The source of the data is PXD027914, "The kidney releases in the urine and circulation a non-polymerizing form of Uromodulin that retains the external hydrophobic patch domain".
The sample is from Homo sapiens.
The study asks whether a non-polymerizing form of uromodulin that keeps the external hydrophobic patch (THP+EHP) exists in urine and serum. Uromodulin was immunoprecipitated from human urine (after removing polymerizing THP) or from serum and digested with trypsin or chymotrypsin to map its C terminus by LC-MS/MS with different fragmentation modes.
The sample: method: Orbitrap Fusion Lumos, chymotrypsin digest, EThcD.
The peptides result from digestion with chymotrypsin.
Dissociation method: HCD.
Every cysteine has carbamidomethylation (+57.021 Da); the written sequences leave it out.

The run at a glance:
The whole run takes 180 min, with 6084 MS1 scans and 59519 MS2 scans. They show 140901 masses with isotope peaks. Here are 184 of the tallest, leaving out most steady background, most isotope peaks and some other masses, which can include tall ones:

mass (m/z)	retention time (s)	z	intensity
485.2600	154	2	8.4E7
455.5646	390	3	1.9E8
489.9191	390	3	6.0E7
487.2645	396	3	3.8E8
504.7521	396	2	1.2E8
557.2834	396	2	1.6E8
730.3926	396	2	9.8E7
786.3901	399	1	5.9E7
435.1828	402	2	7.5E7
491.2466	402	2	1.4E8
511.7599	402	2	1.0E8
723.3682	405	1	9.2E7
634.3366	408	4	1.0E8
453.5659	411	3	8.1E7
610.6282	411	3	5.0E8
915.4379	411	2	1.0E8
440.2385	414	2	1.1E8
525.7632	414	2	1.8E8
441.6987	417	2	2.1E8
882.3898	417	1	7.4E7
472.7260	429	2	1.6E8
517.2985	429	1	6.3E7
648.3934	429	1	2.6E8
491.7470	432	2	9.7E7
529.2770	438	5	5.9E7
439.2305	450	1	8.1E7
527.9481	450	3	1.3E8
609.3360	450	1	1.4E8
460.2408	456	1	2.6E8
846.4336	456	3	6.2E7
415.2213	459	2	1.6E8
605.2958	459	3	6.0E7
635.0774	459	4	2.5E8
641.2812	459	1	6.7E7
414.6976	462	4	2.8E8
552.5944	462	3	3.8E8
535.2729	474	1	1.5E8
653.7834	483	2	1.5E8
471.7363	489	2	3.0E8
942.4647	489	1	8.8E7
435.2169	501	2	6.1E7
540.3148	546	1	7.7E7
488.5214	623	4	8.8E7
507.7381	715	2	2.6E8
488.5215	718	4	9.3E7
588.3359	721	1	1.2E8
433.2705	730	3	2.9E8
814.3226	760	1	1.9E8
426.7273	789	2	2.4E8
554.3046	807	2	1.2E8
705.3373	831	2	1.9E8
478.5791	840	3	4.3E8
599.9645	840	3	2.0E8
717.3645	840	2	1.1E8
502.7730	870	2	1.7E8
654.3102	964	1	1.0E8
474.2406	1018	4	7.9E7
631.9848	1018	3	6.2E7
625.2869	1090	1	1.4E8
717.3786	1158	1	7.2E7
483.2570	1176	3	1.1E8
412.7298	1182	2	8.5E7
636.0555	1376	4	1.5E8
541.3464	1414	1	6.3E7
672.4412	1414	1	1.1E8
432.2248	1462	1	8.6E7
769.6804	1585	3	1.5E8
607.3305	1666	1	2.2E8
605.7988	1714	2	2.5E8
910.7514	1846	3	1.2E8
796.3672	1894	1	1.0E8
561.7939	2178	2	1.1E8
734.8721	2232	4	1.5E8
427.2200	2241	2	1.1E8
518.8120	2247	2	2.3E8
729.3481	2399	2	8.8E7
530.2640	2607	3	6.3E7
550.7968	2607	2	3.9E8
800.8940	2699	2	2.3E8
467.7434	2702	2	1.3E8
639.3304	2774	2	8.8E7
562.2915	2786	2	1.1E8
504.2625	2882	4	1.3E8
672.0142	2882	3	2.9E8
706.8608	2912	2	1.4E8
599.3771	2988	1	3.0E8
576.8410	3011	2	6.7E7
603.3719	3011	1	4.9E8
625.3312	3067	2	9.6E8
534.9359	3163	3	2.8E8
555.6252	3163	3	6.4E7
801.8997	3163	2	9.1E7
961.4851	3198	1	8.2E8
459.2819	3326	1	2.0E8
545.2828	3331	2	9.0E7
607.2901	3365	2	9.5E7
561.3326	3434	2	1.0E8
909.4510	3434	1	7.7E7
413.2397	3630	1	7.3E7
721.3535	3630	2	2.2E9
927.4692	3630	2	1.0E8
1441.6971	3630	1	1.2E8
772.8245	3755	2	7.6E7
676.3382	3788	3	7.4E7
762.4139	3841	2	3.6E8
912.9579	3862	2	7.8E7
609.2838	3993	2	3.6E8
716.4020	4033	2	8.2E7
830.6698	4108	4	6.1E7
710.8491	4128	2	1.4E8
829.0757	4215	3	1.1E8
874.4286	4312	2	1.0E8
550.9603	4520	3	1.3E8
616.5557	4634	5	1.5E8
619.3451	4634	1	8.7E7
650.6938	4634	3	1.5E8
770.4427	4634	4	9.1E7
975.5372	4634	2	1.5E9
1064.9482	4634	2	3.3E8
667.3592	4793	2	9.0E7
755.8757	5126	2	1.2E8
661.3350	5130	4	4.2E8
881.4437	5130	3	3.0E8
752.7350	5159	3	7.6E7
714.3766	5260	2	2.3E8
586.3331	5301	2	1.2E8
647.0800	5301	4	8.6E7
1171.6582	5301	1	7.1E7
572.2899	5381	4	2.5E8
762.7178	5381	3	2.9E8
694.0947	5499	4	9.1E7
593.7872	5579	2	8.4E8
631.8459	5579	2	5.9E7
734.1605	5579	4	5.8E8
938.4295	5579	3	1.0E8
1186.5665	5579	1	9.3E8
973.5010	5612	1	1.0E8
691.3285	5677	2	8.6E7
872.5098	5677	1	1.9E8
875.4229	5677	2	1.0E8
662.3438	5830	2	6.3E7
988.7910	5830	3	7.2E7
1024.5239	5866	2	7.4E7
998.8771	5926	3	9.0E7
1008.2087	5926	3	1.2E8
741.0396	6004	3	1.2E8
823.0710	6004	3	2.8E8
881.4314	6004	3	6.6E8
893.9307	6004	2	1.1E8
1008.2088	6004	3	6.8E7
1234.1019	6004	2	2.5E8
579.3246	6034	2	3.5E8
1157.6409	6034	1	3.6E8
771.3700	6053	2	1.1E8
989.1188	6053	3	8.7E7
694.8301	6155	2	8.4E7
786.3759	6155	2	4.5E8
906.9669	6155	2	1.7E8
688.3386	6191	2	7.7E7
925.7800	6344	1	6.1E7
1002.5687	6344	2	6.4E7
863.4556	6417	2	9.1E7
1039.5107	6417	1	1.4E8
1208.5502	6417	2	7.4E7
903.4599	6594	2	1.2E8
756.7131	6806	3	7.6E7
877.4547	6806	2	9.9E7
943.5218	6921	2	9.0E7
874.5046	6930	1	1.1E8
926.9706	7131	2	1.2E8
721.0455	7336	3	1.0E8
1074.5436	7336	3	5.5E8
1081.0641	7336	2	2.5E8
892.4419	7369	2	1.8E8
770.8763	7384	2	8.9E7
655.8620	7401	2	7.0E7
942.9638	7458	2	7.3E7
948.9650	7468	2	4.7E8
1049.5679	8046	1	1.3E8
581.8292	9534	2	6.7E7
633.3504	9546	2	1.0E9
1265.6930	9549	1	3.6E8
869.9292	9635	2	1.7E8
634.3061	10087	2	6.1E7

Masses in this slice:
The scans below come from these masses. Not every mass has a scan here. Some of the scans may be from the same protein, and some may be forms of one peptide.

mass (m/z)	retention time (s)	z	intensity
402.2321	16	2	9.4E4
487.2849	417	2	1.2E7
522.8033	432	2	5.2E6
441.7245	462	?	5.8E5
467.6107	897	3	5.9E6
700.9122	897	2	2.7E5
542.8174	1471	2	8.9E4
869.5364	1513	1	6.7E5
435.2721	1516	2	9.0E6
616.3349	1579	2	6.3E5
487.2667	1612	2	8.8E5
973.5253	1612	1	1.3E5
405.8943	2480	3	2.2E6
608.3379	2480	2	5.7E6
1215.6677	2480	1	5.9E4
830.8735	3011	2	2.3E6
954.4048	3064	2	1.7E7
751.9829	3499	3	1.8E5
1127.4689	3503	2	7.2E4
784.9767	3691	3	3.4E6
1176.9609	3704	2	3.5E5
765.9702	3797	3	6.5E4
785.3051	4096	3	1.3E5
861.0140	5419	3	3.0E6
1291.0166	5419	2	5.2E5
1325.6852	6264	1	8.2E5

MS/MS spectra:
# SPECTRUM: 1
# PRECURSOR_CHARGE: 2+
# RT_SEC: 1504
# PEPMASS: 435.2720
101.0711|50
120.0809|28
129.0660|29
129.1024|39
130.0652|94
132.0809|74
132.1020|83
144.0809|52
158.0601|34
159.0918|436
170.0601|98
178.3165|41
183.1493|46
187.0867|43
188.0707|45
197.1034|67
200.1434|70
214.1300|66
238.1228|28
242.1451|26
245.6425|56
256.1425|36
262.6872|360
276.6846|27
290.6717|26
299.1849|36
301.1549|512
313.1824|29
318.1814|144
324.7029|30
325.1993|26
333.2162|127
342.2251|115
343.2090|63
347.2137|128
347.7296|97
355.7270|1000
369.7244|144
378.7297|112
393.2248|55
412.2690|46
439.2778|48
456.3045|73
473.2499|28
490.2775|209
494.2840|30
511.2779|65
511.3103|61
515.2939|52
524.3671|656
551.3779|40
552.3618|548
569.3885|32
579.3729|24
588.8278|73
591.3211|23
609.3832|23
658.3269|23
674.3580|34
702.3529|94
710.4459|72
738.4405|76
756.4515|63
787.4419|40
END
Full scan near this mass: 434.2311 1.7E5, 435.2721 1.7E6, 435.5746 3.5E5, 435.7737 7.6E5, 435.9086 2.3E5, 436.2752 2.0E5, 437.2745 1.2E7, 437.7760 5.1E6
Best candidate: GRKPIWL - 85%
Interpreted peaks: 132.1020 = y1, 159.0918 = imm. W, 197.1034 = b2-NH3, 214.1300 = b2, 276.6846 = b5++, 318.1814 = y2, 325.1993 = b3-NH3, 342.2251 = b3, 369.7244 = b6++, 439.2778 = b4, 524.3671 = a5, 552.3618 = b5, 710.4459 = a6, 738.4405 = b6
Probable co-eluting peptide: GASTRATGIPARF (3+, m/z 435.57): 129.0660 = b2, 393.2248 = y3, 473.2499 = b5, 490.2775 = y4, 702.3529 = b8

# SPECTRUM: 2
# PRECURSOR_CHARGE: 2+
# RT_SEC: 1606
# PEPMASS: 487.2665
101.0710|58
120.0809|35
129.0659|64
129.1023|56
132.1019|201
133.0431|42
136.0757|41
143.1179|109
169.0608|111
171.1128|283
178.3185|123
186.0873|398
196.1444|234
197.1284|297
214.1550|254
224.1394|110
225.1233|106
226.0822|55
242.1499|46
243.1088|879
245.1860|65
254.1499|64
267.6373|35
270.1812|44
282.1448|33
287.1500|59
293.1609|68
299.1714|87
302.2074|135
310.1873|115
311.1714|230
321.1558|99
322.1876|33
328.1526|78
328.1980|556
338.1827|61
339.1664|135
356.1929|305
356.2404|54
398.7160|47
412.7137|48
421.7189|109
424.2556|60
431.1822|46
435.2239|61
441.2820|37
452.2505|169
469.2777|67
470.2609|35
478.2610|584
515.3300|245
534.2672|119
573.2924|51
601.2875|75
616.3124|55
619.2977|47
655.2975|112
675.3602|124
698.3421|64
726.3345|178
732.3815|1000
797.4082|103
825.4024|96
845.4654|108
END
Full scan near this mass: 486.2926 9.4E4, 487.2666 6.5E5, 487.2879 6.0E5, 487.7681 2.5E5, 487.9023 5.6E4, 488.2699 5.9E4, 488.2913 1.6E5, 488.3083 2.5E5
Best candidate: QLGCGRAVL - 99%
Interpreted peaks: 101.0710 = a1, 132.1019 = y1, 133.0431 = imm. C(cam), 143.1179 = int LG-CO, 171.1128 = int LG, 214.1550 = a2, 224.1394 = b2-H2O, 225.1233 = b2-NH3, 242.1499 = b2, 282.1448 = b3-NH3, 299.1714 = b3, 302.2074 = y3, 328.1526 = b6-NH3++, 338.1827 = y6++, 412.7137 = b8-H2O++, 421.7189 = b8++, 431.1822 = int GCGR, 441.2820 = y4-NH3, 478.2610 = prec-H2O++, 515.3300 = y5, 655.2975 = b6-NH3, 675.3602 = y6, 726.3345 = b7-NH3, 732.3815 = y7, 825.4024 = b8-NH3, 845.4654 = y8

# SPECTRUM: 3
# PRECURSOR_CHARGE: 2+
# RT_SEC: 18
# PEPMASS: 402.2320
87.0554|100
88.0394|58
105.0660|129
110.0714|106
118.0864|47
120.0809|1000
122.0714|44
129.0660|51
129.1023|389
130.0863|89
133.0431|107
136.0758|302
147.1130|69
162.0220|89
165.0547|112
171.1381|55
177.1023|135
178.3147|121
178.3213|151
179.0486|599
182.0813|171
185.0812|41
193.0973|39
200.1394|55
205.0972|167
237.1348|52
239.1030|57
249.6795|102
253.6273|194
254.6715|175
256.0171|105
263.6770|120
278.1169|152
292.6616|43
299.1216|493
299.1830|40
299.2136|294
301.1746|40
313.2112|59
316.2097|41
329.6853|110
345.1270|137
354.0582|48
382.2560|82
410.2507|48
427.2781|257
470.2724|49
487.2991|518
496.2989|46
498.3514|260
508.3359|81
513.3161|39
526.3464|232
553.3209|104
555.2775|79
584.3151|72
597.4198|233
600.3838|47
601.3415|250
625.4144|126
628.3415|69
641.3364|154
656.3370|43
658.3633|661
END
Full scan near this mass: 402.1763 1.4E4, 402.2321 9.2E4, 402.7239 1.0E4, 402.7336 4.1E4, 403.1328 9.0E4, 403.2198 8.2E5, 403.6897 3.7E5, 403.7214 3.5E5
Best candidate: RAAKVVC - 95%
Interpreted peaks: 133.0431 = imm. C(cam), 179.0486 = y1, 254.6715 = b5-H2O++, 263.6770 = b5++, 278.1169 = y2, 299.1830 = b3, 313.2112 = b6++, 410.2507 = b4-NH3, 427.2781 = b4, 498.3514 = a5, 508.3359 = b5-H2O, 526.3464 = b5, 597.4198 = a6, 625.4144 = b6

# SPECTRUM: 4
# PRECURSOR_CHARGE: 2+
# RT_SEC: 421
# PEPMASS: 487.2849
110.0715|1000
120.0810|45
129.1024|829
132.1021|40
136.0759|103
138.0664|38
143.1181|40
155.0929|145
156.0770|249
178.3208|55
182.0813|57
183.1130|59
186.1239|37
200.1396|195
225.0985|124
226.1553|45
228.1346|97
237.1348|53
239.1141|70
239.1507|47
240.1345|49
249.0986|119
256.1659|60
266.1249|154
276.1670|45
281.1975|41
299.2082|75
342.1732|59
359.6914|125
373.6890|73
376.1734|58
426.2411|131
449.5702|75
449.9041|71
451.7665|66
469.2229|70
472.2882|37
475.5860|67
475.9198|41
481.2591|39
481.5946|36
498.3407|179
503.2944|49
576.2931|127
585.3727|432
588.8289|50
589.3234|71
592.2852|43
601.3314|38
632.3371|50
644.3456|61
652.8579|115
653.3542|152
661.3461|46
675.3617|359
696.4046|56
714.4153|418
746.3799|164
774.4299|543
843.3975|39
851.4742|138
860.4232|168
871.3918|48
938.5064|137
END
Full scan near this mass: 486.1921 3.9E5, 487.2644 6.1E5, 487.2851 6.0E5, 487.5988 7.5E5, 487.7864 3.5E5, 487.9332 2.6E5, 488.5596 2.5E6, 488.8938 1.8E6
Best candidate: AKVVCRQL - 99%
Interpreted peaks: 132.1021 = y1, 183.1130 = b2-NH3, 200.1396 = b2, 281.1975 = b3-H2O, 299.2082 = b3, 451.7665 = y7++, 576.2931 = y4, 675.3617 = y5, 696.4046 = b6-H2O, 714.4153 = b6, 774.4299 = y6

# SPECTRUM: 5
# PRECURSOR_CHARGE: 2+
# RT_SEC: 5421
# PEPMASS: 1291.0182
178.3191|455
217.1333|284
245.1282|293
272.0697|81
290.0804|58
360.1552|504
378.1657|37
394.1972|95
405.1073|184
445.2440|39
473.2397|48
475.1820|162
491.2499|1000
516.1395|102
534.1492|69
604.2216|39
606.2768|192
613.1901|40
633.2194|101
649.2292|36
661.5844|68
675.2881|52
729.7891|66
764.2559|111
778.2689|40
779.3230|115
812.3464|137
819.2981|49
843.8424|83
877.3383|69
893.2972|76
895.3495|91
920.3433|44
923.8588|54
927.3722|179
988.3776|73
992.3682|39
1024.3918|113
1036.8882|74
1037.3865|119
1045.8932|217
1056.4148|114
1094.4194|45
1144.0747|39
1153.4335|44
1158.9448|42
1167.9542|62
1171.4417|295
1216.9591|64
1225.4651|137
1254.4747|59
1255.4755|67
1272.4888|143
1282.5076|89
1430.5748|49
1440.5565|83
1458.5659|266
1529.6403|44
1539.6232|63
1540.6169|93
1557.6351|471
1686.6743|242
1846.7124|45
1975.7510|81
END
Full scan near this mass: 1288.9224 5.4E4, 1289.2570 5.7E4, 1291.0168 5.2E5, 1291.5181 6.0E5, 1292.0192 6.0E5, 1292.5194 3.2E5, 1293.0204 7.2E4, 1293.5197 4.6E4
Best candidate: GKNTCNHDEDTWVECEDPFDL - 99%
Interpreted peaks: 217.1333 = int PF-CO, 245.1282 = int PF, 272.0697 = int EC-H2O, 290.0804 = int EC, 360.1552 = int DPF, 394.1972 = y3, 405.1073 = int CED, 473.2397 = y4-H2O, 475.1820 = int DPFD, 491.2499 = y4, 534.1492 = int ECED, 606.2768 = y5, 675.2881 = b6, 729.7891 = b12++, 779.3230 = b13++, 812.3464 = b7, 843.8424 = b14++, 877.3383 = y7-H2O, 895.3495 = y7, 923.8588 = b15++, 927.3722 = b8, 988.3776 = b16++, 1024.3918 = y8, 1036.8882 = b17-H2O++, 1037.3865 = b17-NH3++, 1045.8932 = b17++, 1056.4148 = b9, 1094.4194 = b18++, 1153.4335 = b10-H2O, 1158.9448 = b19-H2O++, 1167.9542 = b19++, 1171.4417 = b10, 1216.9591 = b20-NH3++, 1225.4651 = b20++, 1254.4747 = b11-H2O, 1255.4755 = b11-H2O isotope, 1272.4888 = b11, 1282.5076 = prec-NH3++, 1430.5748 = a12, 1440.5565 = b12-H2O, 1458.5659 = b12, 1529.6403 = a13, 1539.6232 = b13-H2O, 1540.6169 = b13-NH3, 1557.6351 = b13, 1686.6743 = b14, 1846.7124 = b15, 1975.7510 = b16

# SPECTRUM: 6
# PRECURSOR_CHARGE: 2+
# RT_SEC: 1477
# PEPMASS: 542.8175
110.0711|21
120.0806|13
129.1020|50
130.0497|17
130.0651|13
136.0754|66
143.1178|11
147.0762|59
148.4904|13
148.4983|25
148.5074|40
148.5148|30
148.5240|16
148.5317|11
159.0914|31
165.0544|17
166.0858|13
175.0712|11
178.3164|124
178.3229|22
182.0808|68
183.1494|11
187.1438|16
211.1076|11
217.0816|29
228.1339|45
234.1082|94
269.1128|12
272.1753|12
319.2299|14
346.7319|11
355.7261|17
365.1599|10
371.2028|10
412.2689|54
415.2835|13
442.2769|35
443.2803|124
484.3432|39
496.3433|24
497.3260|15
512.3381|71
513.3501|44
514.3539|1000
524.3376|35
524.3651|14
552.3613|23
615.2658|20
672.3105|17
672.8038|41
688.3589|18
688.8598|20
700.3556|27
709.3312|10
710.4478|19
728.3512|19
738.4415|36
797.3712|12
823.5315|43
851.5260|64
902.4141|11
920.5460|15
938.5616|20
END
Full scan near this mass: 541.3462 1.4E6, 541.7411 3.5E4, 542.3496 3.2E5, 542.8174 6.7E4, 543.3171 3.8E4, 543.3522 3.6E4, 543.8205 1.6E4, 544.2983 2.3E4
Best candidate: GRKPIWLSQ - 75%
Interpreted peaks: 130.0497 = y1-NH3, 147.0762 = y1, 159.0914 = imm. W, 217.0816 = y2-NH3, 234.1082 = y2, 524.3651 = a5, 552.3613 = b5, 710.4478 = a6, 738.4415 = b6, 823.5315 = a7, 851.5260 = b7, 920.5460 = b8-H2O, 938.5616 = b8

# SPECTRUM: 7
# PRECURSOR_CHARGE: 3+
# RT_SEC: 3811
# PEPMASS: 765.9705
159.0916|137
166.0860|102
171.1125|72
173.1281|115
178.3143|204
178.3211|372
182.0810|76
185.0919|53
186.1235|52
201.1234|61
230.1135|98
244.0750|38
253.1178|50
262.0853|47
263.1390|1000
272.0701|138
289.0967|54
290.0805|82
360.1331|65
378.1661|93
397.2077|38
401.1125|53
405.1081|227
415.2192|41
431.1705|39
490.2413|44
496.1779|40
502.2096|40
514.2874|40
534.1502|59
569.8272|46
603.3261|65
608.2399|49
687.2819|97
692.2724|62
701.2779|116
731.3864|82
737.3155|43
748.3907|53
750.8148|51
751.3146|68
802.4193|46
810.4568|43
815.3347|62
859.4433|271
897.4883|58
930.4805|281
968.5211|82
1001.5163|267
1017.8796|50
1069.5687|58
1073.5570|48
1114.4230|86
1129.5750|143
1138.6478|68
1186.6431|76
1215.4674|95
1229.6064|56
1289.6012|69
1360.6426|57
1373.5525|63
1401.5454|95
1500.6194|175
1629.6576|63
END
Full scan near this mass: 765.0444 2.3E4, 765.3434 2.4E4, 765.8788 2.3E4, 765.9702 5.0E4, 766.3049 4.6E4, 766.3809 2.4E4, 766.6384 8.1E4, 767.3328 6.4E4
Best candidate: KNTCNHDEDTWVECEDPF - 90%
Interpreted peaks: 159.0916 = imm. W, 166.0860 = y1, 263.1390 = y2, 378.1661 = y3, 405.1081 = int CED, 496.1779 = int NHDE, 534.1502 = int ECED, 608.2399 = b10++, 692.2724 = b11-H2O++, 701.2779 = b11++, 737.3155 = b6-H2O, 750.8148 = b12++, 751.3146 = b12++ isotope, 815.3347 = b13++, 1114.4230 = b9, 1215.4674 = b10, 1373.5525 = a11, 1401.5454 = b11, 1500.6194 = b12, 1629.6576 = b13

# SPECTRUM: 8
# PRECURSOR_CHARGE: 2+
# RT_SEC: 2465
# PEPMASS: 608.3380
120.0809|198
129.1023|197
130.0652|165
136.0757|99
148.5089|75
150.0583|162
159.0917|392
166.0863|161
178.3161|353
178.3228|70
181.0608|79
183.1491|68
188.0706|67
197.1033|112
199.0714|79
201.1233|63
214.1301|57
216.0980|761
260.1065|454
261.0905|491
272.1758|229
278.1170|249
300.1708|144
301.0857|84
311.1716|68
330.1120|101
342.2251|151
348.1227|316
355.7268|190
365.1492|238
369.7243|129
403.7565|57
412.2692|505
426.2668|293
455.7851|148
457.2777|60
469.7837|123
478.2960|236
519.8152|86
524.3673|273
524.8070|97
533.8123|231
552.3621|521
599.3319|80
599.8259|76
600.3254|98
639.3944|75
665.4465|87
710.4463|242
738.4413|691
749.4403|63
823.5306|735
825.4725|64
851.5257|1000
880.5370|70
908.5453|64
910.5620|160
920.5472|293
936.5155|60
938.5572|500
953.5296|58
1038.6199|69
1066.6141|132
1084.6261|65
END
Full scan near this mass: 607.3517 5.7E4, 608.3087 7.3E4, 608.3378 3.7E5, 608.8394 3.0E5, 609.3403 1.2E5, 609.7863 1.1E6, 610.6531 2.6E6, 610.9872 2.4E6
Against scan 1, the neutral mass is about 346.13 Da heavier. Recurring here: scan 1's b2, b3, b5, b6 and b6++.
Best candidate: GRKPIWLSQM - 99%
Interpreted peaks: 150.0583 = y1, 159.0917 = imm. W, 197.1033 = b2-NH3, 201.1233 = int LS, 214.1301 = b2, 216.0980 = int SQ, 260.1065 = y2-H2O, 261.0905 = y2-NH3, 272.1758 = int IW-CO, 278.1170 = y2, 300.1708 = int IW, 342.2251 = b3, 348.1227 = y3-NH3, 365.1492 = y3, 369.7243 = b6++, 426.2668 = b7++, 469.7837 = b8++, 524.3673 = a5, 524.8070 = b9-H2O++, 533.8123 = b9++, 552.3621 = b5, 599.3319 = prec-H2O++, 599.8259 = prec-NH3++, 600.3254 = prec-NH3++ isotope, 710.4463 = a6, 738.4413 = b6, 823.5306 = a7, 851.5257 = b7, 910.5620 = a8, 920.5472 = b8-H2O, 938.5572 = b8, 1038.6199 = a9, 1066.6141 = b9

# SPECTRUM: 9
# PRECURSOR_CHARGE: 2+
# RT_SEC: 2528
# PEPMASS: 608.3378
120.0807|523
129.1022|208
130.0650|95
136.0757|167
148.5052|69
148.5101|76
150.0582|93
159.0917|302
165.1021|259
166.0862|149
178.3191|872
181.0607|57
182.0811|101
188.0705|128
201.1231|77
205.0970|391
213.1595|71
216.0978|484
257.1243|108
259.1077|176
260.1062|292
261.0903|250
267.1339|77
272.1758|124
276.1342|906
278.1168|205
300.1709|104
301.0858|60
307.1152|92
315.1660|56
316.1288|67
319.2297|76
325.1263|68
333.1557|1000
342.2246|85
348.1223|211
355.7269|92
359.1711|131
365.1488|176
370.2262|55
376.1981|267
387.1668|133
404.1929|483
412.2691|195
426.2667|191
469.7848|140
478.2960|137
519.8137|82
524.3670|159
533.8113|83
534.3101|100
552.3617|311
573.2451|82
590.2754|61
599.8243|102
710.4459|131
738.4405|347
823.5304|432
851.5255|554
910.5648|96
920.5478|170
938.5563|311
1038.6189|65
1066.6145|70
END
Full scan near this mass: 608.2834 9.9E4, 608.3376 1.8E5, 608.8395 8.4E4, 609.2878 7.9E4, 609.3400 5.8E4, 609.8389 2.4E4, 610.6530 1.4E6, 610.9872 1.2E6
Same precursor as scan 8. Recurring here: that scan's b7++, b8, b8++, b9, b9++, y1, y2 and y3.
Best candidate: GRKPIWLSQM - 99%
Interpreted peaks: 150.0582 = y1, 159.0917 = imm. W, 260.1062 = y2-H2O, 261.0903 = y2-NH3, 278.1168 = y2, 342.2246 = b3, 348.1223 = y3-NH3, 365.1488 = y3, 426.2667 = b7++, 469.7848 = b8++, 524.3670 = a5, 533.8113 = b9++, 534.3101 = b9++ isotope, 552.3617 = b5, 599.8243 = prec-NH3++, 710.4459 = a6, 738.4405 = b6, 823.5304 = a7, 851.5255 = b7, 910.5648 = a8, 920.5478 = b8-H2O, 938.5563 = b8, 1038.6189 = a9, 1066.6145 = b9

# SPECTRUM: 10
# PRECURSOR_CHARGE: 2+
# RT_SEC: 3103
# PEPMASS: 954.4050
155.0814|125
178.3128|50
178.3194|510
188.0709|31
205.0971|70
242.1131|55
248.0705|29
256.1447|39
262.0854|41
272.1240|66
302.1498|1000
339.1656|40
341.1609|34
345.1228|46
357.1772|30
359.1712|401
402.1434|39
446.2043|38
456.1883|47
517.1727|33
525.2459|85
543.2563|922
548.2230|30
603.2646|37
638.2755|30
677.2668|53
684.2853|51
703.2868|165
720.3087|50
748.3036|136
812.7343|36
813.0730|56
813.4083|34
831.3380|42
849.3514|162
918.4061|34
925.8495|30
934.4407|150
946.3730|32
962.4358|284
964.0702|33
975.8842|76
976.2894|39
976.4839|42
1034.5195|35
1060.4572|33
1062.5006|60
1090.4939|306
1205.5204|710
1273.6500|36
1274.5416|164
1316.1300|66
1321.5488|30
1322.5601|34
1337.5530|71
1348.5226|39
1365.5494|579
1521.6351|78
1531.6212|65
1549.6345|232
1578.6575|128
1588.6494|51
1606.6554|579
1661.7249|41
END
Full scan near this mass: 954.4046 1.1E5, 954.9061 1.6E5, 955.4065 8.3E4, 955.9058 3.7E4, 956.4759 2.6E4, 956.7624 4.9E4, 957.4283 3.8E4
Best candidate: SCSGREATLQDCPSGPW - 99%
Interpreted peaks: 155.0814 = int GP, 205.0971 = y1, 242.1131 = int PSG, 248.0705 = b2, 302.1498 = y2, 339.1656 = int PSGP, 341.1609 = y3-H2O, 345.1228 = int CPS, 357.1772 = int LQD, 359.1712 = y3, 402.1434 = int CPSG, 446.2043 = y4, 525.2459 = y5-H2O, 543.2563 = y5, 548.2230 = b5, 603.2646 = b11++, 677.2668 = b6, 703.2868 = y6, 720.3087 = a7, 748.3036 = b7, 831.3380 = b8-H2O, 849.3514 = b8, 934.4407 = a9, 946.3730 = y8, 962.4358 = b9, 1062.5006 = a10, 1090.4939 = b10, 1205.5204 = b11, 1337.5530 = a12, 1348.5226 = b12-NH3, 1365.5494 = b12, 1521.6351 = a14, 1531.6212 = b14-H2O, 1549.6345 = b14, 1578.6575 = a15, 1588.6494 = b15-H2O, 1606.6554 = b15

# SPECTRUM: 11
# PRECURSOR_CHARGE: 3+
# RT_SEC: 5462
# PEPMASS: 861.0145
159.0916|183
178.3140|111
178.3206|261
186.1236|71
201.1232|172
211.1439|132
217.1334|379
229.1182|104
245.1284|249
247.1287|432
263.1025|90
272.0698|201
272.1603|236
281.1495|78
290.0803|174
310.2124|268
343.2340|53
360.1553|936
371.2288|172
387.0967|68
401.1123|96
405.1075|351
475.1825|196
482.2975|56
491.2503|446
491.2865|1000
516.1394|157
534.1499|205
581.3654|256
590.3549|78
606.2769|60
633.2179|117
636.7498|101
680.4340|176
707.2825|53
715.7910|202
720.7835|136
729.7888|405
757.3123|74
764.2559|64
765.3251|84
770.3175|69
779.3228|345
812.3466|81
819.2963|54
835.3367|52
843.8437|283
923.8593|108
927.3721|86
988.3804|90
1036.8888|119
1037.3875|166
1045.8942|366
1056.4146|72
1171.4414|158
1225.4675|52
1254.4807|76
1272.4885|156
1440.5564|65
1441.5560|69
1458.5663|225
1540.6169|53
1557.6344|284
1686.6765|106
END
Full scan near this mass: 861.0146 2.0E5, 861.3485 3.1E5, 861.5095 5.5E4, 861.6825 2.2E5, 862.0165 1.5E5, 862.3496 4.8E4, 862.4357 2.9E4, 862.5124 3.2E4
Same neutral mass as scan 5, in a different charge state. Shared peaks include that scan's b14, b14++, b15++, b16++, b17++, b20++, y4 and y5.
Best candidate: GKNTCNHDEDTWVECEDPFDL - 99%
Interpreted peaks: 159.0916 = imm. W, 186.1236 = b2, 217.1334 = int PF-CO, 229.1182 = y2-H2O, 245.1284 = int PF, 247.1287 = y2, 263.1025 = int FD, 272.0698 = int EC-H2O, 290.0803 = int EC, 360.1553 = int DPF, 387.0967 = int CED-H2O, 405.1075 = int CED, 475.1825 = int DPFD, 491.2503 = y4, 534.1499 = int ECED, 606.2769 = y5, 636.7498 = b11++, 720.7835 = b12-H2O++, 729.7888 = b12++, 770.3175 = b13-H2O++, 779.3228 = b13++, 812.3466 = b7, 835.3367 = b14-NH3++, 843.8437 = b14++, 923.8593 = b15++, 927.3721 = b8, 988.3804 = b16++, 1036.8888 = b17-H2O++, 1037.3875 = b17-NH3++, 1045.8942 = b17++, 1056.4146 = b9, 1171.4414 = b10, 1225.4675 = b20++, 1254.4807 = b11-H2O, 1272.4885 = b11, 1440.5564 = b12-H2O, 1441.5560 = b12-H2O isotope, 1458.5663 = b12, 1540.6169 = b13-NH3, 1557.6344 = b13, 1686.6765 = b14

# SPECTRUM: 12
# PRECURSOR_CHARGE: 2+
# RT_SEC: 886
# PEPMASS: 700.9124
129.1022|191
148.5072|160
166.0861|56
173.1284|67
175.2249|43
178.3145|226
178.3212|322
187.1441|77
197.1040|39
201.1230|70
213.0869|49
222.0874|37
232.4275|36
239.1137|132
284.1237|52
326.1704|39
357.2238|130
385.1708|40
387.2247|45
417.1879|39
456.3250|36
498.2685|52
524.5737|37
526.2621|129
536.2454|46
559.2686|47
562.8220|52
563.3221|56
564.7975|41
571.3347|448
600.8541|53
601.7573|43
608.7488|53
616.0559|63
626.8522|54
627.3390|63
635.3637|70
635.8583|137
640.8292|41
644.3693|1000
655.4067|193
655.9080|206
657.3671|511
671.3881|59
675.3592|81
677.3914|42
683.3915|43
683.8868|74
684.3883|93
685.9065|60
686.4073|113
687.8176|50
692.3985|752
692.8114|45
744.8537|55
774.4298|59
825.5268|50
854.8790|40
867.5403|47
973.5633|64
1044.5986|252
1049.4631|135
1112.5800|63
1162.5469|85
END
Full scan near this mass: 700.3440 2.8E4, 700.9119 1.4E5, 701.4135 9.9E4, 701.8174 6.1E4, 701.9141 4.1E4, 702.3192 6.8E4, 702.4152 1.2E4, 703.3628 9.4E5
Best candidate: SLRAAKVVCRQL - 99%
Interpreted peaks: 173.1284 = a2, 201.1230 = b2, 357.2238 = b3, 559.2686 = y4-NH3, 562.8220 = b10-NH3++, 563.3221 = b10-NH3++ isotope, 571.3347 = b10++, 600.8541 = y10++, 626.8522 = b11-NH3++, 635.3637 = b11++, 675.3592 = y5, 692.3985 = prec-NH3++, 774.4298 = y6, 825.5268 = b8, 973.5633 = y8, 1044.5986 = y9

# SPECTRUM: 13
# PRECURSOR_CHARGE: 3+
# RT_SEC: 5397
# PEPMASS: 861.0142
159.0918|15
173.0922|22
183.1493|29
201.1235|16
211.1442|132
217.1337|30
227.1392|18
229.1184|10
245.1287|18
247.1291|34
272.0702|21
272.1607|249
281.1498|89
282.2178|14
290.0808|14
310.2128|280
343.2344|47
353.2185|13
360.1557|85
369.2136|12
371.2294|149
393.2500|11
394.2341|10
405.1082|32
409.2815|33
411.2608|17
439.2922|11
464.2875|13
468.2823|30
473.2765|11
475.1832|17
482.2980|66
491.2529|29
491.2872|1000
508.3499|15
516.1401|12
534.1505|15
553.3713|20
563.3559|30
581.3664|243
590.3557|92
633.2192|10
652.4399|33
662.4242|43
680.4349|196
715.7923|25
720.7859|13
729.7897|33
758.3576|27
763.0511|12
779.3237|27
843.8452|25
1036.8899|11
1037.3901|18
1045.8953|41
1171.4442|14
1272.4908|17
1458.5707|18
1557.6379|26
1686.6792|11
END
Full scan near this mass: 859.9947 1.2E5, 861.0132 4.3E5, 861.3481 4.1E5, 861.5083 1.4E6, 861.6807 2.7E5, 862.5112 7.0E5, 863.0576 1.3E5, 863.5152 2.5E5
Same precursor as scan 11. Shared peaks include scan 11's b12++, b13, b13++, b14, b14++, b17++, y2 and y4.
Best candidate: GKNTCNHDEDTWVECEDPFDL - 90%
Interpreted peaks: 159.0918 = imm. W, 229.1184 = y2-H2O, 247.1291 = y2, 491.2529 = y4, 720.7859 = b12-H2O++, 729.7897 = b12++, 779.3237 = b13++, 843.8452 = b14++, 1036.8899 = b17-H2O++, 1037.3901 = b17-NH3++, 1045.8953 = b17++, 1171.4442 = b10, 1272.4908 = b11, 1458.5707 = b12, 1557.6379 = b13, 1686.6792 = b14

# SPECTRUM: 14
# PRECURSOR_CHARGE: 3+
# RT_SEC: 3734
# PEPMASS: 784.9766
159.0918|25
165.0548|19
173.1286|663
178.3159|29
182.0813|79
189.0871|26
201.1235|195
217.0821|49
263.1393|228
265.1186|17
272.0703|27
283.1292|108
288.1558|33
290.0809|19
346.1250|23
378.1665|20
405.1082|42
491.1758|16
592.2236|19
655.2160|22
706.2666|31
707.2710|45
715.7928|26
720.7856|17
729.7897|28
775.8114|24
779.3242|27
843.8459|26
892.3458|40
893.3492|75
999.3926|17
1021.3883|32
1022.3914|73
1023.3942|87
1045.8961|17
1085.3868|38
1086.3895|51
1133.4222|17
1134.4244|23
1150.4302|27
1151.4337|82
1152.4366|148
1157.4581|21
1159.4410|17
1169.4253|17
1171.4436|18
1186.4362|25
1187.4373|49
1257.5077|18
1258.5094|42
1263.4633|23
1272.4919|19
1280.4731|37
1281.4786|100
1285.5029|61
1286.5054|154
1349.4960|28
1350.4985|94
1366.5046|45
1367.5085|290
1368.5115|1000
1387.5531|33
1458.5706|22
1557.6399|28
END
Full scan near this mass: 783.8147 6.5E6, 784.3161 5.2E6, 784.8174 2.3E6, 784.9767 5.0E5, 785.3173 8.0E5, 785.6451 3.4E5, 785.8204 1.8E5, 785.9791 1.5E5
Compared with scan 7, the neutral mass is about 57.02 Da heavier. The peaks in common include that scan's y2 and y3. Shifted by that mass, divided by the ion's charge: that scan's b9 to 1171.4436 (b10 here), b10 to 1272.4919 (b11 here), b11 to 1458.5706 (b12 here), b11++ to 729.7897 (b12++ here), b12 to 1557.6399 (b13 here).
Best candidate: GKNTCNHDEDTWVECEDPF - 90%
Interpreted peaks: 159.0918 = imm. W, 263.1393 = y2, 378.1665 = y3, 720.7856 = b12-H2O++, 729.7897 = b12++, 779.3242 = b13++, 843.8459 = b14++, 1045.8961 = b17++, 1171.4436 = b10, 1272.4919 = b11, 1458.5706 = b12, 1557.6399 = b13

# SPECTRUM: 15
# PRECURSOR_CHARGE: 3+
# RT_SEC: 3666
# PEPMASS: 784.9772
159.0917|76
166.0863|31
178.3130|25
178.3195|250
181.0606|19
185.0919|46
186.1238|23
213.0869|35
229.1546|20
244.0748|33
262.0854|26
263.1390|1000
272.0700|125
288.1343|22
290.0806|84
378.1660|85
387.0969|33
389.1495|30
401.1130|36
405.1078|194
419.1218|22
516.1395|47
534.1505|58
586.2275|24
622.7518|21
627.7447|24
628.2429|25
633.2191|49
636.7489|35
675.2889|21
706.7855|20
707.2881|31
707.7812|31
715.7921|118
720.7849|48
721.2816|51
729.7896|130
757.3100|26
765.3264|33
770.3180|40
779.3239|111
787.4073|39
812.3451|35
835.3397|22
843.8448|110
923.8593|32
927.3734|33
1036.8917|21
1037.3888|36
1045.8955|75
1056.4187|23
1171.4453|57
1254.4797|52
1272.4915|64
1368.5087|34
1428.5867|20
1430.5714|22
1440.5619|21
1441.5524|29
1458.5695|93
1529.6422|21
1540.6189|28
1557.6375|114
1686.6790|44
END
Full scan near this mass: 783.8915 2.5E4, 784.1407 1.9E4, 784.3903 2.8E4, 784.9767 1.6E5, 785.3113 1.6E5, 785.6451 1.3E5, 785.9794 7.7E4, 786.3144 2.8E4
Same precursor as scan 14. Shared peaks include that scan's b12, b12++, b13, b13++, b14++, b17++, y2 and y3.
Best candidate: GKNTCNHDEDTWVECEDPF - 99%
Interpreted peaks: 159.0917 = imm. W, 166.0863 = y1, 185.0919 = int DP-CO, 186.1238 = b2, 213.0869 = int DP, 244.0748 = int TC-H2O, 262.0854 = int TC, 263.1390 = y2, 272.0700 = int EC-H2O, 288.1343 = int TW, 290.0806 = int EC, 378.1660 = y3, 387.0969 = int CED-H2O, 389.1495 = int VEC, 401.1130 = int ECE-H2O, 405.1078 = int CED, 419.1218 = int ECE, 534.1505 = int ECED, 586.2275 = b10++, 627.7447 = b11-H2O++, 628.2429 = b11-H2O++ isotope, 636.7489 = b11++, 675.2889 = b6, 720.7849 = b12-H2O++, 721.2816 = b12-NH3++, 729.7896 = b12++, 770.3180 = b13-H2O++, 779.3239 = b13++, 812.3451 = b7, 843.8448 = b14++, 923.8593 = b15++, 927.3734 = b8, 1036.8917 = b17-H2O++, 1037.3888 = b17-NH3++, 1045.8955 = b17++, 1056.4187 = b9, 1171.4453 = b10, 1254.4797 = b11-H2O, 1272.4915 = b11, 1430.5714 = a12, 1440.5619 = b12-H2O, 1441.5524 = b12-NH3, 1458.5695 = b12, 1529.6422 = a13, 1540.6189 = b13-NH3, 1557.6375 = b13, 1686.6790 = b14

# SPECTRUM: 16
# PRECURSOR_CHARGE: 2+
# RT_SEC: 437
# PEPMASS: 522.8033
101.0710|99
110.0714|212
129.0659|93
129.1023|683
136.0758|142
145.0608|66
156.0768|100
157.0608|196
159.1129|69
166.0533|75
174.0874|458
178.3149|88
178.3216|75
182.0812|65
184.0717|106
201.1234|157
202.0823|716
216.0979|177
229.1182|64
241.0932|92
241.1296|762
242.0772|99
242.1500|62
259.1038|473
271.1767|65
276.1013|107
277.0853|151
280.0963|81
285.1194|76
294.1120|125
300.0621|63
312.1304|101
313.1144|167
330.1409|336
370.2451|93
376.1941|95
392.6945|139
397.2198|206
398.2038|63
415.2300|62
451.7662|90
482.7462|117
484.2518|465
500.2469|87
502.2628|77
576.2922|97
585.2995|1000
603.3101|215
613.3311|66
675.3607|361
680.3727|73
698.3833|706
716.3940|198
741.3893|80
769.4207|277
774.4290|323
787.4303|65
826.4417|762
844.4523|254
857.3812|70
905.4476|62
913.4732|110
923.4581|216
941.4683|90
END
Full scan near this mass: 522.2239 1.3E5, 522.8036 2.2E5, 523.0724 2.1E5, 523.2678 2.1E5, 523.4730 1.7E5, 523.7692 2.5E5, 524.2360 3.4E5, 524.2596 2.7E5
Against scan 4, the neutral mass is about 71.04 Da heavier. Recurring here: scan 4's y4, y5, y6 and y7++. Moved by the same mass: that scan's b2 to 271.1767 (b3 here), b3 to 370.2451 (b4 here).
Best candidate: AAKVVCRQL - 85%
Interpreted peaks: 101.0710 = imm. Q, 242.1500 = y2-H2O, 271.1767 = b3, 370.2451 = b4, 451.7662 = y7++, 576.2922 = y4, 675.3607 = y5, 774.4290 = y6

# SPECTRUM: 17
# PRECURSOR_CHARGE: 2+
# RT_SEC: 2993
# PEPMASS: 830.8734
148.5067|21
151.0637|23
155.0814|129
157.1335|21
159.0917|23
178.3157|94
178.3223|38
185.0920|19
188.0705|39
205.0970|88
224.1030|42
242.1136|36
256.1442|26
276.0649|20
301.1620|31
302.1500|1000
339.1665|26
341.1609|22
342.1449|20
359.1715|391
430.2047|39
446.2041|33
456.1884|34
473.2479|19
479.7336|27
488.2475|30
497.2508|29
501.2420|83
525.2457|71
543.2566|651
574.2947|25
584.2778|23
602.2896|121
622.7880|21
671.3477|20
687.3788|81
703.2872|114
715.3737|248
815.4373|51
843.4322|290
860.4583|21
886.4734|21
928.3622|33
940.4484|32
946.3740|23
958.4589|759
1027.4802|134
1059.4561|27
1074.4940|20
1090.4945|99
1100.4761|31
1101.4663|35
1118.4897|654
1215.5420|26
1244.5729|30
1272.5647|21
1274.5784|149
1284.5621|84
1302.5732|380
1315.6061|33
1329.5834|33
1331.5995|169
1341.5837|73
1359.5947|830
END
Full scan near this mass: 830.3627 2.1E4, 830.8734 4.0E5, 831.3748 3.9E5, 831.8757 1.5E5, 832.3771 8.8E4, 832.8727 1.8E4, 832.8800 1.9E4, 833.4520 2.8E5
Relative to scan 10, the neutral mass is about 247.06 Da lighter. The peaks in common include that scan's y1, y2, y3, y4, y5, y6 and y8. Shifted by that mass: scan 10's b5 to 301.1620 (b3 here), b6 to 430.2047 (b4 here), b7 to 501.2420 (b5 here), b8 to 602.2896 (b6 here), b9 to 715.3737 (b7 here).
Best candidate: SGREATLQDCPSGPW - 99%
Interpreted peaks: 155.0814 = int GP, 159.0917 = imm. W, 185.0920 = int PS, 205.0970 = y1, 224.1030 = int PSG-H2O, 242.1136 = int PSG, 276.0649 = int DC, 301.1620 = b3, 302.1500 = y2, 339.1665 = int PSGP, 341.1609 = y3-H2O, 359.1715 = y3, 430.2047 = b4, 446.2041 = y4, 473.2479 = a5, 479.7336 = b9++, 501.2420 = b5, 525.2457 = y5-H2O, 543.2566 = y5, 574.2947 = a6, 584.2778 = b6-H2O, 602.2896 = b6, 687.3788 = a7, 703.2872 = y6, 715.3737 = b7, 815.4373 = a8, 843.4322 = b8, 928.3622 = y8-H2O, 940.4484 = b9-H2O, 946.3740 = y8, 958.4589 = b9, 1059.4561 = y9, 1090.4945 = a10, 1100.4761 = b10-H2O, 1101.4663 = b10-NH3, 1118.4897 = b10, 1215.5420 = b11, 1274.5784 = a12, 1284.5621 = b12-H2O, 1302.5732 = b12, 1331.5995 = a13, 1341.5837 = b13-H2O, 1359.5947 = b13

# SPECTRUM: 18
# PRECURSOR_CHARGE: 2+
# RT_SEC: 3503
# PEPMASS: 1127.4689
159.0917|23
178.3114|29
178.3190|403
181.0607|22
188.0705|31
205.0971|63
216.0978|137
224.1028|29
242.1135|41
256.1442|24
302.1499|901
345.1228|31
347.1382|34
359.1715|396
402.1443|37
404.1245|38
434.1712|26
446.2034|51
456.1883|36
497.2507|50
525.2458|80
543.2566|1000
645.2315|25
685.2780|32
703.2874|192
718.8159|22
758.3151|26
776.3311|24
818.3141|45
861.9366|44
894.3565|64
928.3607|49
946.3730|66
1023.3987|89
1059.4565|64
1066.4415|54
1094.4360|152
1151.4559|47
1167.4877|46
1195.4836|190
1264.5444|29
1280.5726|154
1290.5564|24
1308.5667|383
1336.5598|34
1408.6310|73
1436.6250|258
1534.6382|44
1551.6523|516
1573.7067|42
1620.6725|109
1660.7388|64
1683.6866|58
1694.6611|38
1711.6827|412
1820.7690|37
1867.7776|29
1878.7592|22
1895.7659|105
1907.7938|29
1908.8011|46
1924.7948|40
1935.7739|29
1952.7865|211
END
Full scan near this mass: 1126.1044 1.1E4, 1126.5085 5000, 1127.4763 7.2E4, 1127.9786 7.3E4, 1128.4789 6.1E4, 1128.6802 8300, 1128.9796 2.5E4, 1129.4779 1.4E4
Compared with scan 10, the neutral mass is about 346.13 Da heavier. Recurring here: that scan's y1, y2, y3, y4, y5, y6 and y8. Moved by the same mass: scan 10's b5 to 894.3565 (b8 here), b6 to 1023.3987 (b9 here), b7 to 1094.4360 (b10 here), b8 to 1195.4836 (b11 here), b9 to 1308.5667 (b12 here).
Best candidate: SQMSCSGREATLQDCPSGPW - 99%
Interpreted peaks: 159.0917 = imm. W, 205.0971 = y1, 216.0978 = b2, 224.1028 = int PSG-H2O, 242.1135 = int PSG, 302.1499 = y2, 345.1228 = int CPS, 347.1382 = b3, 359.1715 = y3, 402.1443 = int CPSG, 404.1245 = int QDC, 434.1712 = b4, 446.2034 = y4, 525.2458 = y5-H2O, 543.2566 = y5, 685.2780 = y6-H2O, 703.2874 = y6, 718.8159 = b13++, 776.3311 = b14++, 818.3141 = y7, 894.3565 = b8, 928.3607 = y8-H2O, 946.3730 = y8, 1023.3987 = b9, 1059.4565 = y9, 1066.4415 = a10, 1094.4360 = b10, 1167.4877 = a11, 1195.4836 = b11, 1280.5726 = a12, 1290.5564 = b12-H2O, 1308.5667 = b12, 1408.6310 = a13, 1436.6250 = b13, 1534.6382 = b14-NH3, 1551.6523 = b14, 1573.7067 = y14, 1660.7388 = y15, 1683.6866 = a15, 1694.6611 = b15-NH3, 1711.6827 = b15, 1820.7690 = y16, 1867.7776 = a17, 1895.7659 = b17, 1907.7938 = y17, 1908.8011 = y17 isotope, 1924.7948 = a18, 1935.7739 = b18-NH3, 1952.7865 = b18

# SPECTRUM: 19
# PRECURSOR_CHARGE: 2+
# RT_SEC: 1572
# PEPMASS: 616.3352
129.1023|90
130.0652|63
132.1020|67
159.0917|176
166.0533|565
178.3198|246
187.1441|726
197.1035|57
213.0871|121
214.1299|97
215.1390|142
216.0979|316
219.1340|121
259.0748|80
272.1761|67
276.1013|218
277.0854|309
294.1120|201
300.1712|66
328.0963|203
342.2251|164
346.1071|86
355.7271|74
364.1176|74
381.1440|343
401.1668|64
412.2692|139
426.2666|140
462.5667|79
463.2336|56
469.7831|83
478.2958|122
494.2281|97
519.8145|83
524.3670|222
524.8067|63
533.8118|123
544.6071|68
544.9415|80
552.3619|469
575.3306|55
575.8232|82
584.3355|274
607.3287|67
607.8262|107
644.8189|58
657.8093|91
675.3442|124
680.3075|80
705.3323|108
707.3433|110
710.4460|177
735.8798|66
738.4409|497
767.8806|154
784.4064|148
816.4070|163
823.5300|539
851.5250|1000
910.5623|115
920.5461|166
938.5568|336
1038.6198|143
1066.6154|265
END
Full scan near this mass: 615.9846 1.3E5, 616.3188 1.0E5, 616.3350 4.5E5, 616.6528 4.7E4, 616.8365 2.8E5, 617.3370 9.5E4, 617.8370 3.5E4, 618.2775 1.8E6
Against scan 8, this peptide measures about 15.99 Da heavier. The peaks in common include that scan's b5, b6, b7, b7++, b8, b8++, b9 and b9++. Moved by the same mass: that scan's y1 to 166.0533, y2 to 294.1120, y3 to 381.1440.
Best candidate: GRKPIWLSQM[Oxidation] - 99%
Interpreted peaks: 159.0917 = imm. W, 166.0533 = y1, 197.1035 = b2-NH3, 214.1299 = b2, 216.0979 = int SQ, 272.1761 = int IW-CO, 276.1013 = y2-H2O, 277.0854 = y2-NH3, 294.1120 = y2, 300.1712 = int IW, 342.2251 = b3, 364.1176 = y3-NH3, 381.1440 = y3, 426.2666 = b7++, 469.7831 = b8++, 494.2281 = y4, 524.3670 = a5, 524.8067 = b9-H2O++, 533.8118 = b9++, 552.3619 = b5, 584.3355 = prec-CH4SO++, 607.3287 = prec-H2O++, 607.8262 = prec-NH3++, 680.3075 = y5, 710.4460 = a6, 738.4409 = b6, 823.5300 = a7, 851.5250 = b7, 910.5623 = a8, 920.5461 = b8-H2O, 938.5568 = b8, 1038.6198 = a9, 1066.6154 = b9

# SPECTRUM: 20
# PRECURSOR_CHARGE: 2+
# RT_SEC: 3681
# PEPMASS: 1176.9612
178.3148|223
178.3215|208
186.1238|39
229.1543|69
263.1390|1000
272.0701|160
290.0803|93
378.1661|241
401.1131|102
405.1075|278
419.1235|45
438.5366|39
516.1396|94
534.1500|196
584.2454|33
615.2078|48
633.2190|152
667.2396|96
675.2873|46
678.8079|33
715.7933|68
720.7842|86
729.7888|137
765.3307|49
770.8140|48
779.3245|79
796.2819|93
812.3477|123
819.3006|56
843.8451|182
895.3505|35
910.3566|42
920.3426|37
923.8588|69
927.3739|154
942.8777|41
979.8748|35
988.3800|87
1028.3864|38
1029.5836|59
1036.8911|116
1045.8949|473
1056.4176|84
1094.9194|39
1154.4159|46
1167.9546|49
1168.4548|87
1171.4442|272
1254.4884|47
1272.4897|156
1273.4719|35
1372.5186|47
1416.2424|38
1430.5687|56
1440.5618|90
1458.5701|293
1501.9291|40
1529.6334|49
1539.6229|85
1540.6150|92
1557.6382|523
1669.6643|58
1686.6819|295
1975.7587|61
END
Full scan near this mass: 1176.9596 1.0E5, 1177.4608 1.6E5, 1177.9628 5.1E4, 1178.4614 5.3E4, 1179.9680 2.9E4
Same neutral mass as scan 14, at another charge. Recurring here: that scan's b12, b12++, b13, b13++, b14++, b17++, y2 and y3.
Best candidate: GKNTCNHDEDTWVECEDPF - 99%
Interpreted peaks: 186.1238 = b2, 263.1390 = y2, 272.0701 = int EC-H2O, 290.0803 = int EC, 378.1661 = y3, 401.1131 = int ECE-H2O, 405.1075 = int CED, 419.1235 = int ECE, 534.1500 = int ECED, 667.2396 = y5, 675.2873 = b6, 720.7842 = b12-H2O++, 729.7888 = b12++, 770.8140 = b13-NH3++, 779.3245 = b13++, 796.2819 = y6, 812.3477 = b7, 843.8451 = b14++, 895.3505 = y7, 923.8588 = b15++, 927.3739 = b8, 979.8748 = b16-NH3++, 988.3800 = b16++, 1036.8911 = b17-H2O++, 1045.8949 = b17++, 1056.4176 = b9, 1154.4159 = b10-NH3, 1167.9546 = prec-H2O++, 1168.4548 = prec-NH3++, 1171.4442 = b10, 1254.4884 = b11-H2O, 1272.4897 = b11, 1430.5687 = a12, 1440.5618 = b12-H2O, 1458.5701 = b12, 1539.6229 = b13-H2O, 1540.6150 = b13-NH3, 1557.6382 = b13, 1669.6643 = b14-NH3, 1686.6819 = b14, 1975.7587 = b16

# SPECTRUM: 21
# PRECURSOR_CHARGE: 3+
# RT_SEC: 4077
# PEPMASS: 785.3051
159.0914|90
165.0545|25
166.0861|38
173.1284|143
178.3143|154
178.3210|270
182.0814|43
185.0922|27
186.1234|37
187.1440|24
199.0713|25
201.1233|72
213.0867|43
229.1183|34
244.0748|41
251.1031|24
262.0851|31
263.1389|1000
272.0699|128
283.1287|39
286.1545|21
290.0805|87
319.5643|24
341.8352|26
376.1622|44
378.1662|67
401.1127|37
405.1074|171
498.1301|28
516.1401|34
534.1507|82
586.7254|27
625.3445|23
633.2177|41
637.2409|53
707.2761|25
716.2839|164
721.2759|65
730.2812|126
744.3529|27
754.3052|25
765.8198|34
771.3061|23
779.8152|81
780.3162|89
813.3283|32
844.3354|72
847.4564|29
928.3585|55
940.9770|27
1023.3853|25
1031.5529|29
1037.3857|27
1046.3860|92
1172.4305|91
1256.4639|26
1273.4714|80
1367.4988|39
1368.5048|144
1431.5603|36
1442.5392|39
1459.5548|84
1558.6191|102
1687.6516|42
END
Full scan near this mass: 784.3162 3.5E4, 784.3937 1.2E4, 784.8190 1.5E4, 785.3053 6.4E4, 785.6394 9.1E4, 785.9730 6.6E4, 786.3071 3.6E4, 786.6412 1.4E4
Best candidate: GKN[Deamidated]TCNHDEDTWVECEDPF - 50%; alternatively GKNTCN[Deamidated]HDEDTWVECEDPF - 45%
Interpreted peaks (best match): 159.0914 = imm. W, 166.0861 = y1, 185.0922 = int DP-CO, 186.1234 = b2, 201.1233 = int VE-CO, 213.0867 = int DP, 229.1183 = int VE, 244.0748 = int TC-H2O, 262.0851 = int TC, 263.1389 = y2, 272.0699 = int EC-H2O, 286.1545 = int WV, 290.0805 = int EC, 378.1662 = y3, 405.1074 = int CED, 534.1507 = int ECED, 637.2409 = b11++, 721.2759 = b12-H2O++, 730.2812 = b12++, 771.3061 = b13-NH3++, 779.8152 = b13++, 780.3162 = b13++ isotope, 813.3283 = b7, 844.3354 = b14++, 928.3585 = b8, 1037.3857 = b17-H2O++, 1046.3860 = b17++, 1172.4305 = b10, 1273.4714 = b11, 1431.5603 = a12, 1442.5392 = b12-NH3, 1459.5548 = b12, 1558.6191 = b13, 1687.6516 = b14

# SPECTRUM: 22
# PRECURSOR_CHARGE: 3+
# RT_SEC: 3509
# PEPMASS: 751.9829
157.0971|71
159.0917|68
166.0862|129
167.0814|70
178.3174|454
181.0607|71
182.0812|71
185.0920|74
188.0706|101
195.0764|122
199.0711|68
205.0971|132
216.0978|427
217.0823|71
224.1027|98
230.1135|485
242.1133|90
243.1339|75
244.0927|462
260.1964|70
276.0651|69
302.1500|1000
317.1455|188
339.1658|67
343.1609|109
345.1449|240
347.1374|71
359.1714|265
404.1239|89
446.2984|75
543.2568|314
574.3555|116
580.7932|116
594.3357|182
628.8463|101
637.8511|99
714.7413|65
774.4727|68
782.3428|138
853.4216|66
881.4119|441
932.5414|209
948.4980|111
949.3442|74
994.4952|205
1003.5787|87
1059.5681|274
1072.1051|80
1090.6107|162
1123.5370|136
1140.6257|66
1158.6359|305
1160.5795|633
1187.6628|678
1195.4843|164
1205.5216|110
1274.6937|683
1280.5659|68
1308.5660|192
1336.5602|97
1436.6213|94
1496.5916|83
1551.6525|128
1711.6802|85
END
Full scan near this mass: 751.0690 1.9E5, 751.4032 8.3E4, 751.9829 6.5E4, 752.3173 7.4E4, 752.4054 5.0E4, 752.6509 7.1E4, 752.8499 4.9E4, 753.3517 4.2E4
Same neutral mass as scan 18, in a different charge state and at about the same time. Shared peaks include that scan's b12, b13, b14, b15, y1, y2, y3 and y5.
Best candidate: SQMSCSGREATLQDCPSGPW - 99%
Interpreted peaks: 159.0917 = imm. W, 199.0711 = b2-NH3, 205.0971 = y1, 216.0978 = b2, 224.1027 = int PSG-H2O, 242.1133 = int PSG, 302.1500 = y2, 339.1658 = int PSGP, 347.1374 = b3, 359.1714 = y3, 404.1239 = int QDC, 543.2568 = y5, 1195.4843 = b11, 1280.5659 = a12, 1308.5660 = b12, 1436.6213 = b13, 1551.6525 = b14, 1711.6802 = b15

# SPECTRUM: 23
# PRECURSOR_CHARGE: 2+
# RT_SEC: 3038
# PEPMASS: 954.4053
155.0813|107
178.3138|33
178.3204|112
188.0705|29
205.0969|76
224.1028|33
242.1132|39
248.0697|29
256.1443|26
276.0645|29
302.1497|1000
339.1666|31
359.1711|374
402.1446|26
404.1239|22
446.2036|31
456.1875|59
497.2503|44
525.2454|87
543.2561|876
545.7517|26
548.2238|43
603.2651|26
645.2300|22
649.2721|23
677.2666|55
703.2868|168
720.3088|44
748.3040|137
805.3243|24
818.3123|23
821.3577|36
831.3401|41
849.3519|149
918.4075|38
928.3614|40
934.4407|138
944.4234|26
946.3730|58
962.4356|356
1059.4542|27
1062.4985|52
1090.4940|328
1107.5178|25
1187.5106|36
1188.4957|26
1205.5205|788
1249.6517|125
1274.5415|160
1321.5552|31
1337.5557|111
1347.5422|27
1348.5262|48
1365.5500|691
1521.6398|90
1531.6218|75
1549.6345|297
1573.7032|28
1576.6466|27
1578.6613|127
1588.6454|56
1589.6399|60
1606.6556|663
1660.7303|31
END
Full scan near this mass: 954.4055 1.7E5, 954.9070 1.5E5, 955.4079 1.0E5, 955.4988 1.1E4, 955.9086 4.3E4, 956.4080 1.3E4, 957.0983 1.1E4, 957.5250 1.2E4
Same precursor as scan 10. Shared peaks include that scan's b15, y1, y2, y3, y4, y5, y6 and y8.
Best candidate: SCSGREATLQDCPSGPW - 99%
Interpreted peaks: 155.0813 = int GP, 205.0969 = y1, 224.1028 = int PSG-H2O, 242.1132 = int PSG, 248.0697 = b2, 276.0645 = int DC, 302.1497 = y2, 339.1666 = int PSGP, 359.1711 = y3, 402.1446 = int CPSG, 404.1239 = int QDC, 446.2036 = y4, 525.2454 = y5-H2O, 543.2561 = y5, 545.7517 = b10++, 548.2238 = b5, 603.2651 = b11++, 649.2721 = a6, 677.2666 = b6, 703.2868 = y6, 720.3088 = a7, 748.3040 = b7, 818.3123 = y7, 821.3577 = a8, 831.3401 = b8-H2O, 849.3519 = b8, 928.3614 = y8-H2O, 934.4407 = a9, 944.4234 = b9-H2O, 946.3730 = y8, 962.4356 = b9, 1059.4542 = y9, 1062.4985 = a10, 1090.4940 = b10, 1187.5106 = b11-H2O, 1188.4957 = b11-NH3, 1205.5205 = b11, 1337.5557 = a12, 1347.5422 = b12-H2O, 1348.5262 = b12-NH3, 1365.5500 = b12, 1521.6398 = a14, 1531.6218 = b14-H2O, 1549.6345 = b14, 1573.7032 = y14, 1578.6613 = a15, 1588.6454 = b15-H2O, 1589.6399 = b15-NH3, 1606.6556 = b15, 1660.7303 = y15

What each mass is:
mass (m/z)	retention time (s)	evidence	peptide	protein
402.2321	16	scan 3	RAAKVVC	CD5L
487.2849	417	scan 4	AKVVCRQL	CD5L
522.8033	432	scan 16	AAKVVCRQL	CD5L
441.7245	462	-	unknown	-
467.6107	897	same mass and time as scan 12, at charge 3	SLRAAKVVCRQL	CD5L
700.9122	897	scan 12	SLRAAKVVCRQL	CD5L
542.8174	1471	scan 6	GRKPIWLSQ (uncertain)	CD5L, if the peptide is right
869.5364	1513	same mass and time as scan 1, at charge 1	GRKPIWL	CD5L
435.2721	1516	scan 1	GRKPIWL	CD5L
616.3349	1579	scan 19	GRKPIWLSQM[Oxidation]	CD5L
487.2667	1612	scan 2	QLGCGRAVL	CD5L
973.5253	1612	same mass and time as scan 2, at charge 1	QLGCGRAVL	CD5L
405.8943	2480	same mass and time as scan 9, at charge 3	GRKPIWLSQM	CD5L
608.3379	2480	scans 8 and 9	GRKPIWLSQM	CD5L
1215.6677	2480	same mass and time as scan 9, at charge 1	GRKPIWLSQM	CD5L
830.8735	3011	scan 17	SGREATLQDCPSGPW	CD5L
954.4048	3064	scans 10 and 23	SCSGREATLQDCPSGPW	CD5L
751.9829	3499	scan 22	SQMSCSGREATLQDCPSGPW	CD5L
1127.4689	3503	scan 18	SQMSCSGREATLQDCPSGPW	CD5L
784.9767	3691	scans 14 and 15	GKNTCNHDEDTWVECEDPF	CD5L
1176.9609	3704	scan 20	GKNTCNHDEDTWVECEDPF	CD5L
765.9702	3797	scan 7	KNTCNHDEDTWVECEDPF	CD5L
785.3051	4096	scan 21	GKN[Deamidated]TCNHDEDTWVECEDPF (site uncertain)	CD5L
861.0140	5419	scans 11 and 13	GKNTCNHDEDTWVECEDPFDL	CD5L
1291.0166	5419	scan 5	GKNTCNHDEDTWVECEDPFDL	CD5L
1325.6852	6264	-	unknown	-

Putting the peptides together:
- Scans 1, 2, 3, 4, 5, 7, 8, 9, 10, 11, 12, 13, 14, 15, 16, 17, 18, 19, 20, 21, 22 and 23: 13 peptides of CD5 antigen-like (CD5L, O43866). These scans cover residues 168-186 and 197-244 of its 347 residues. Scan 6 may belong here too.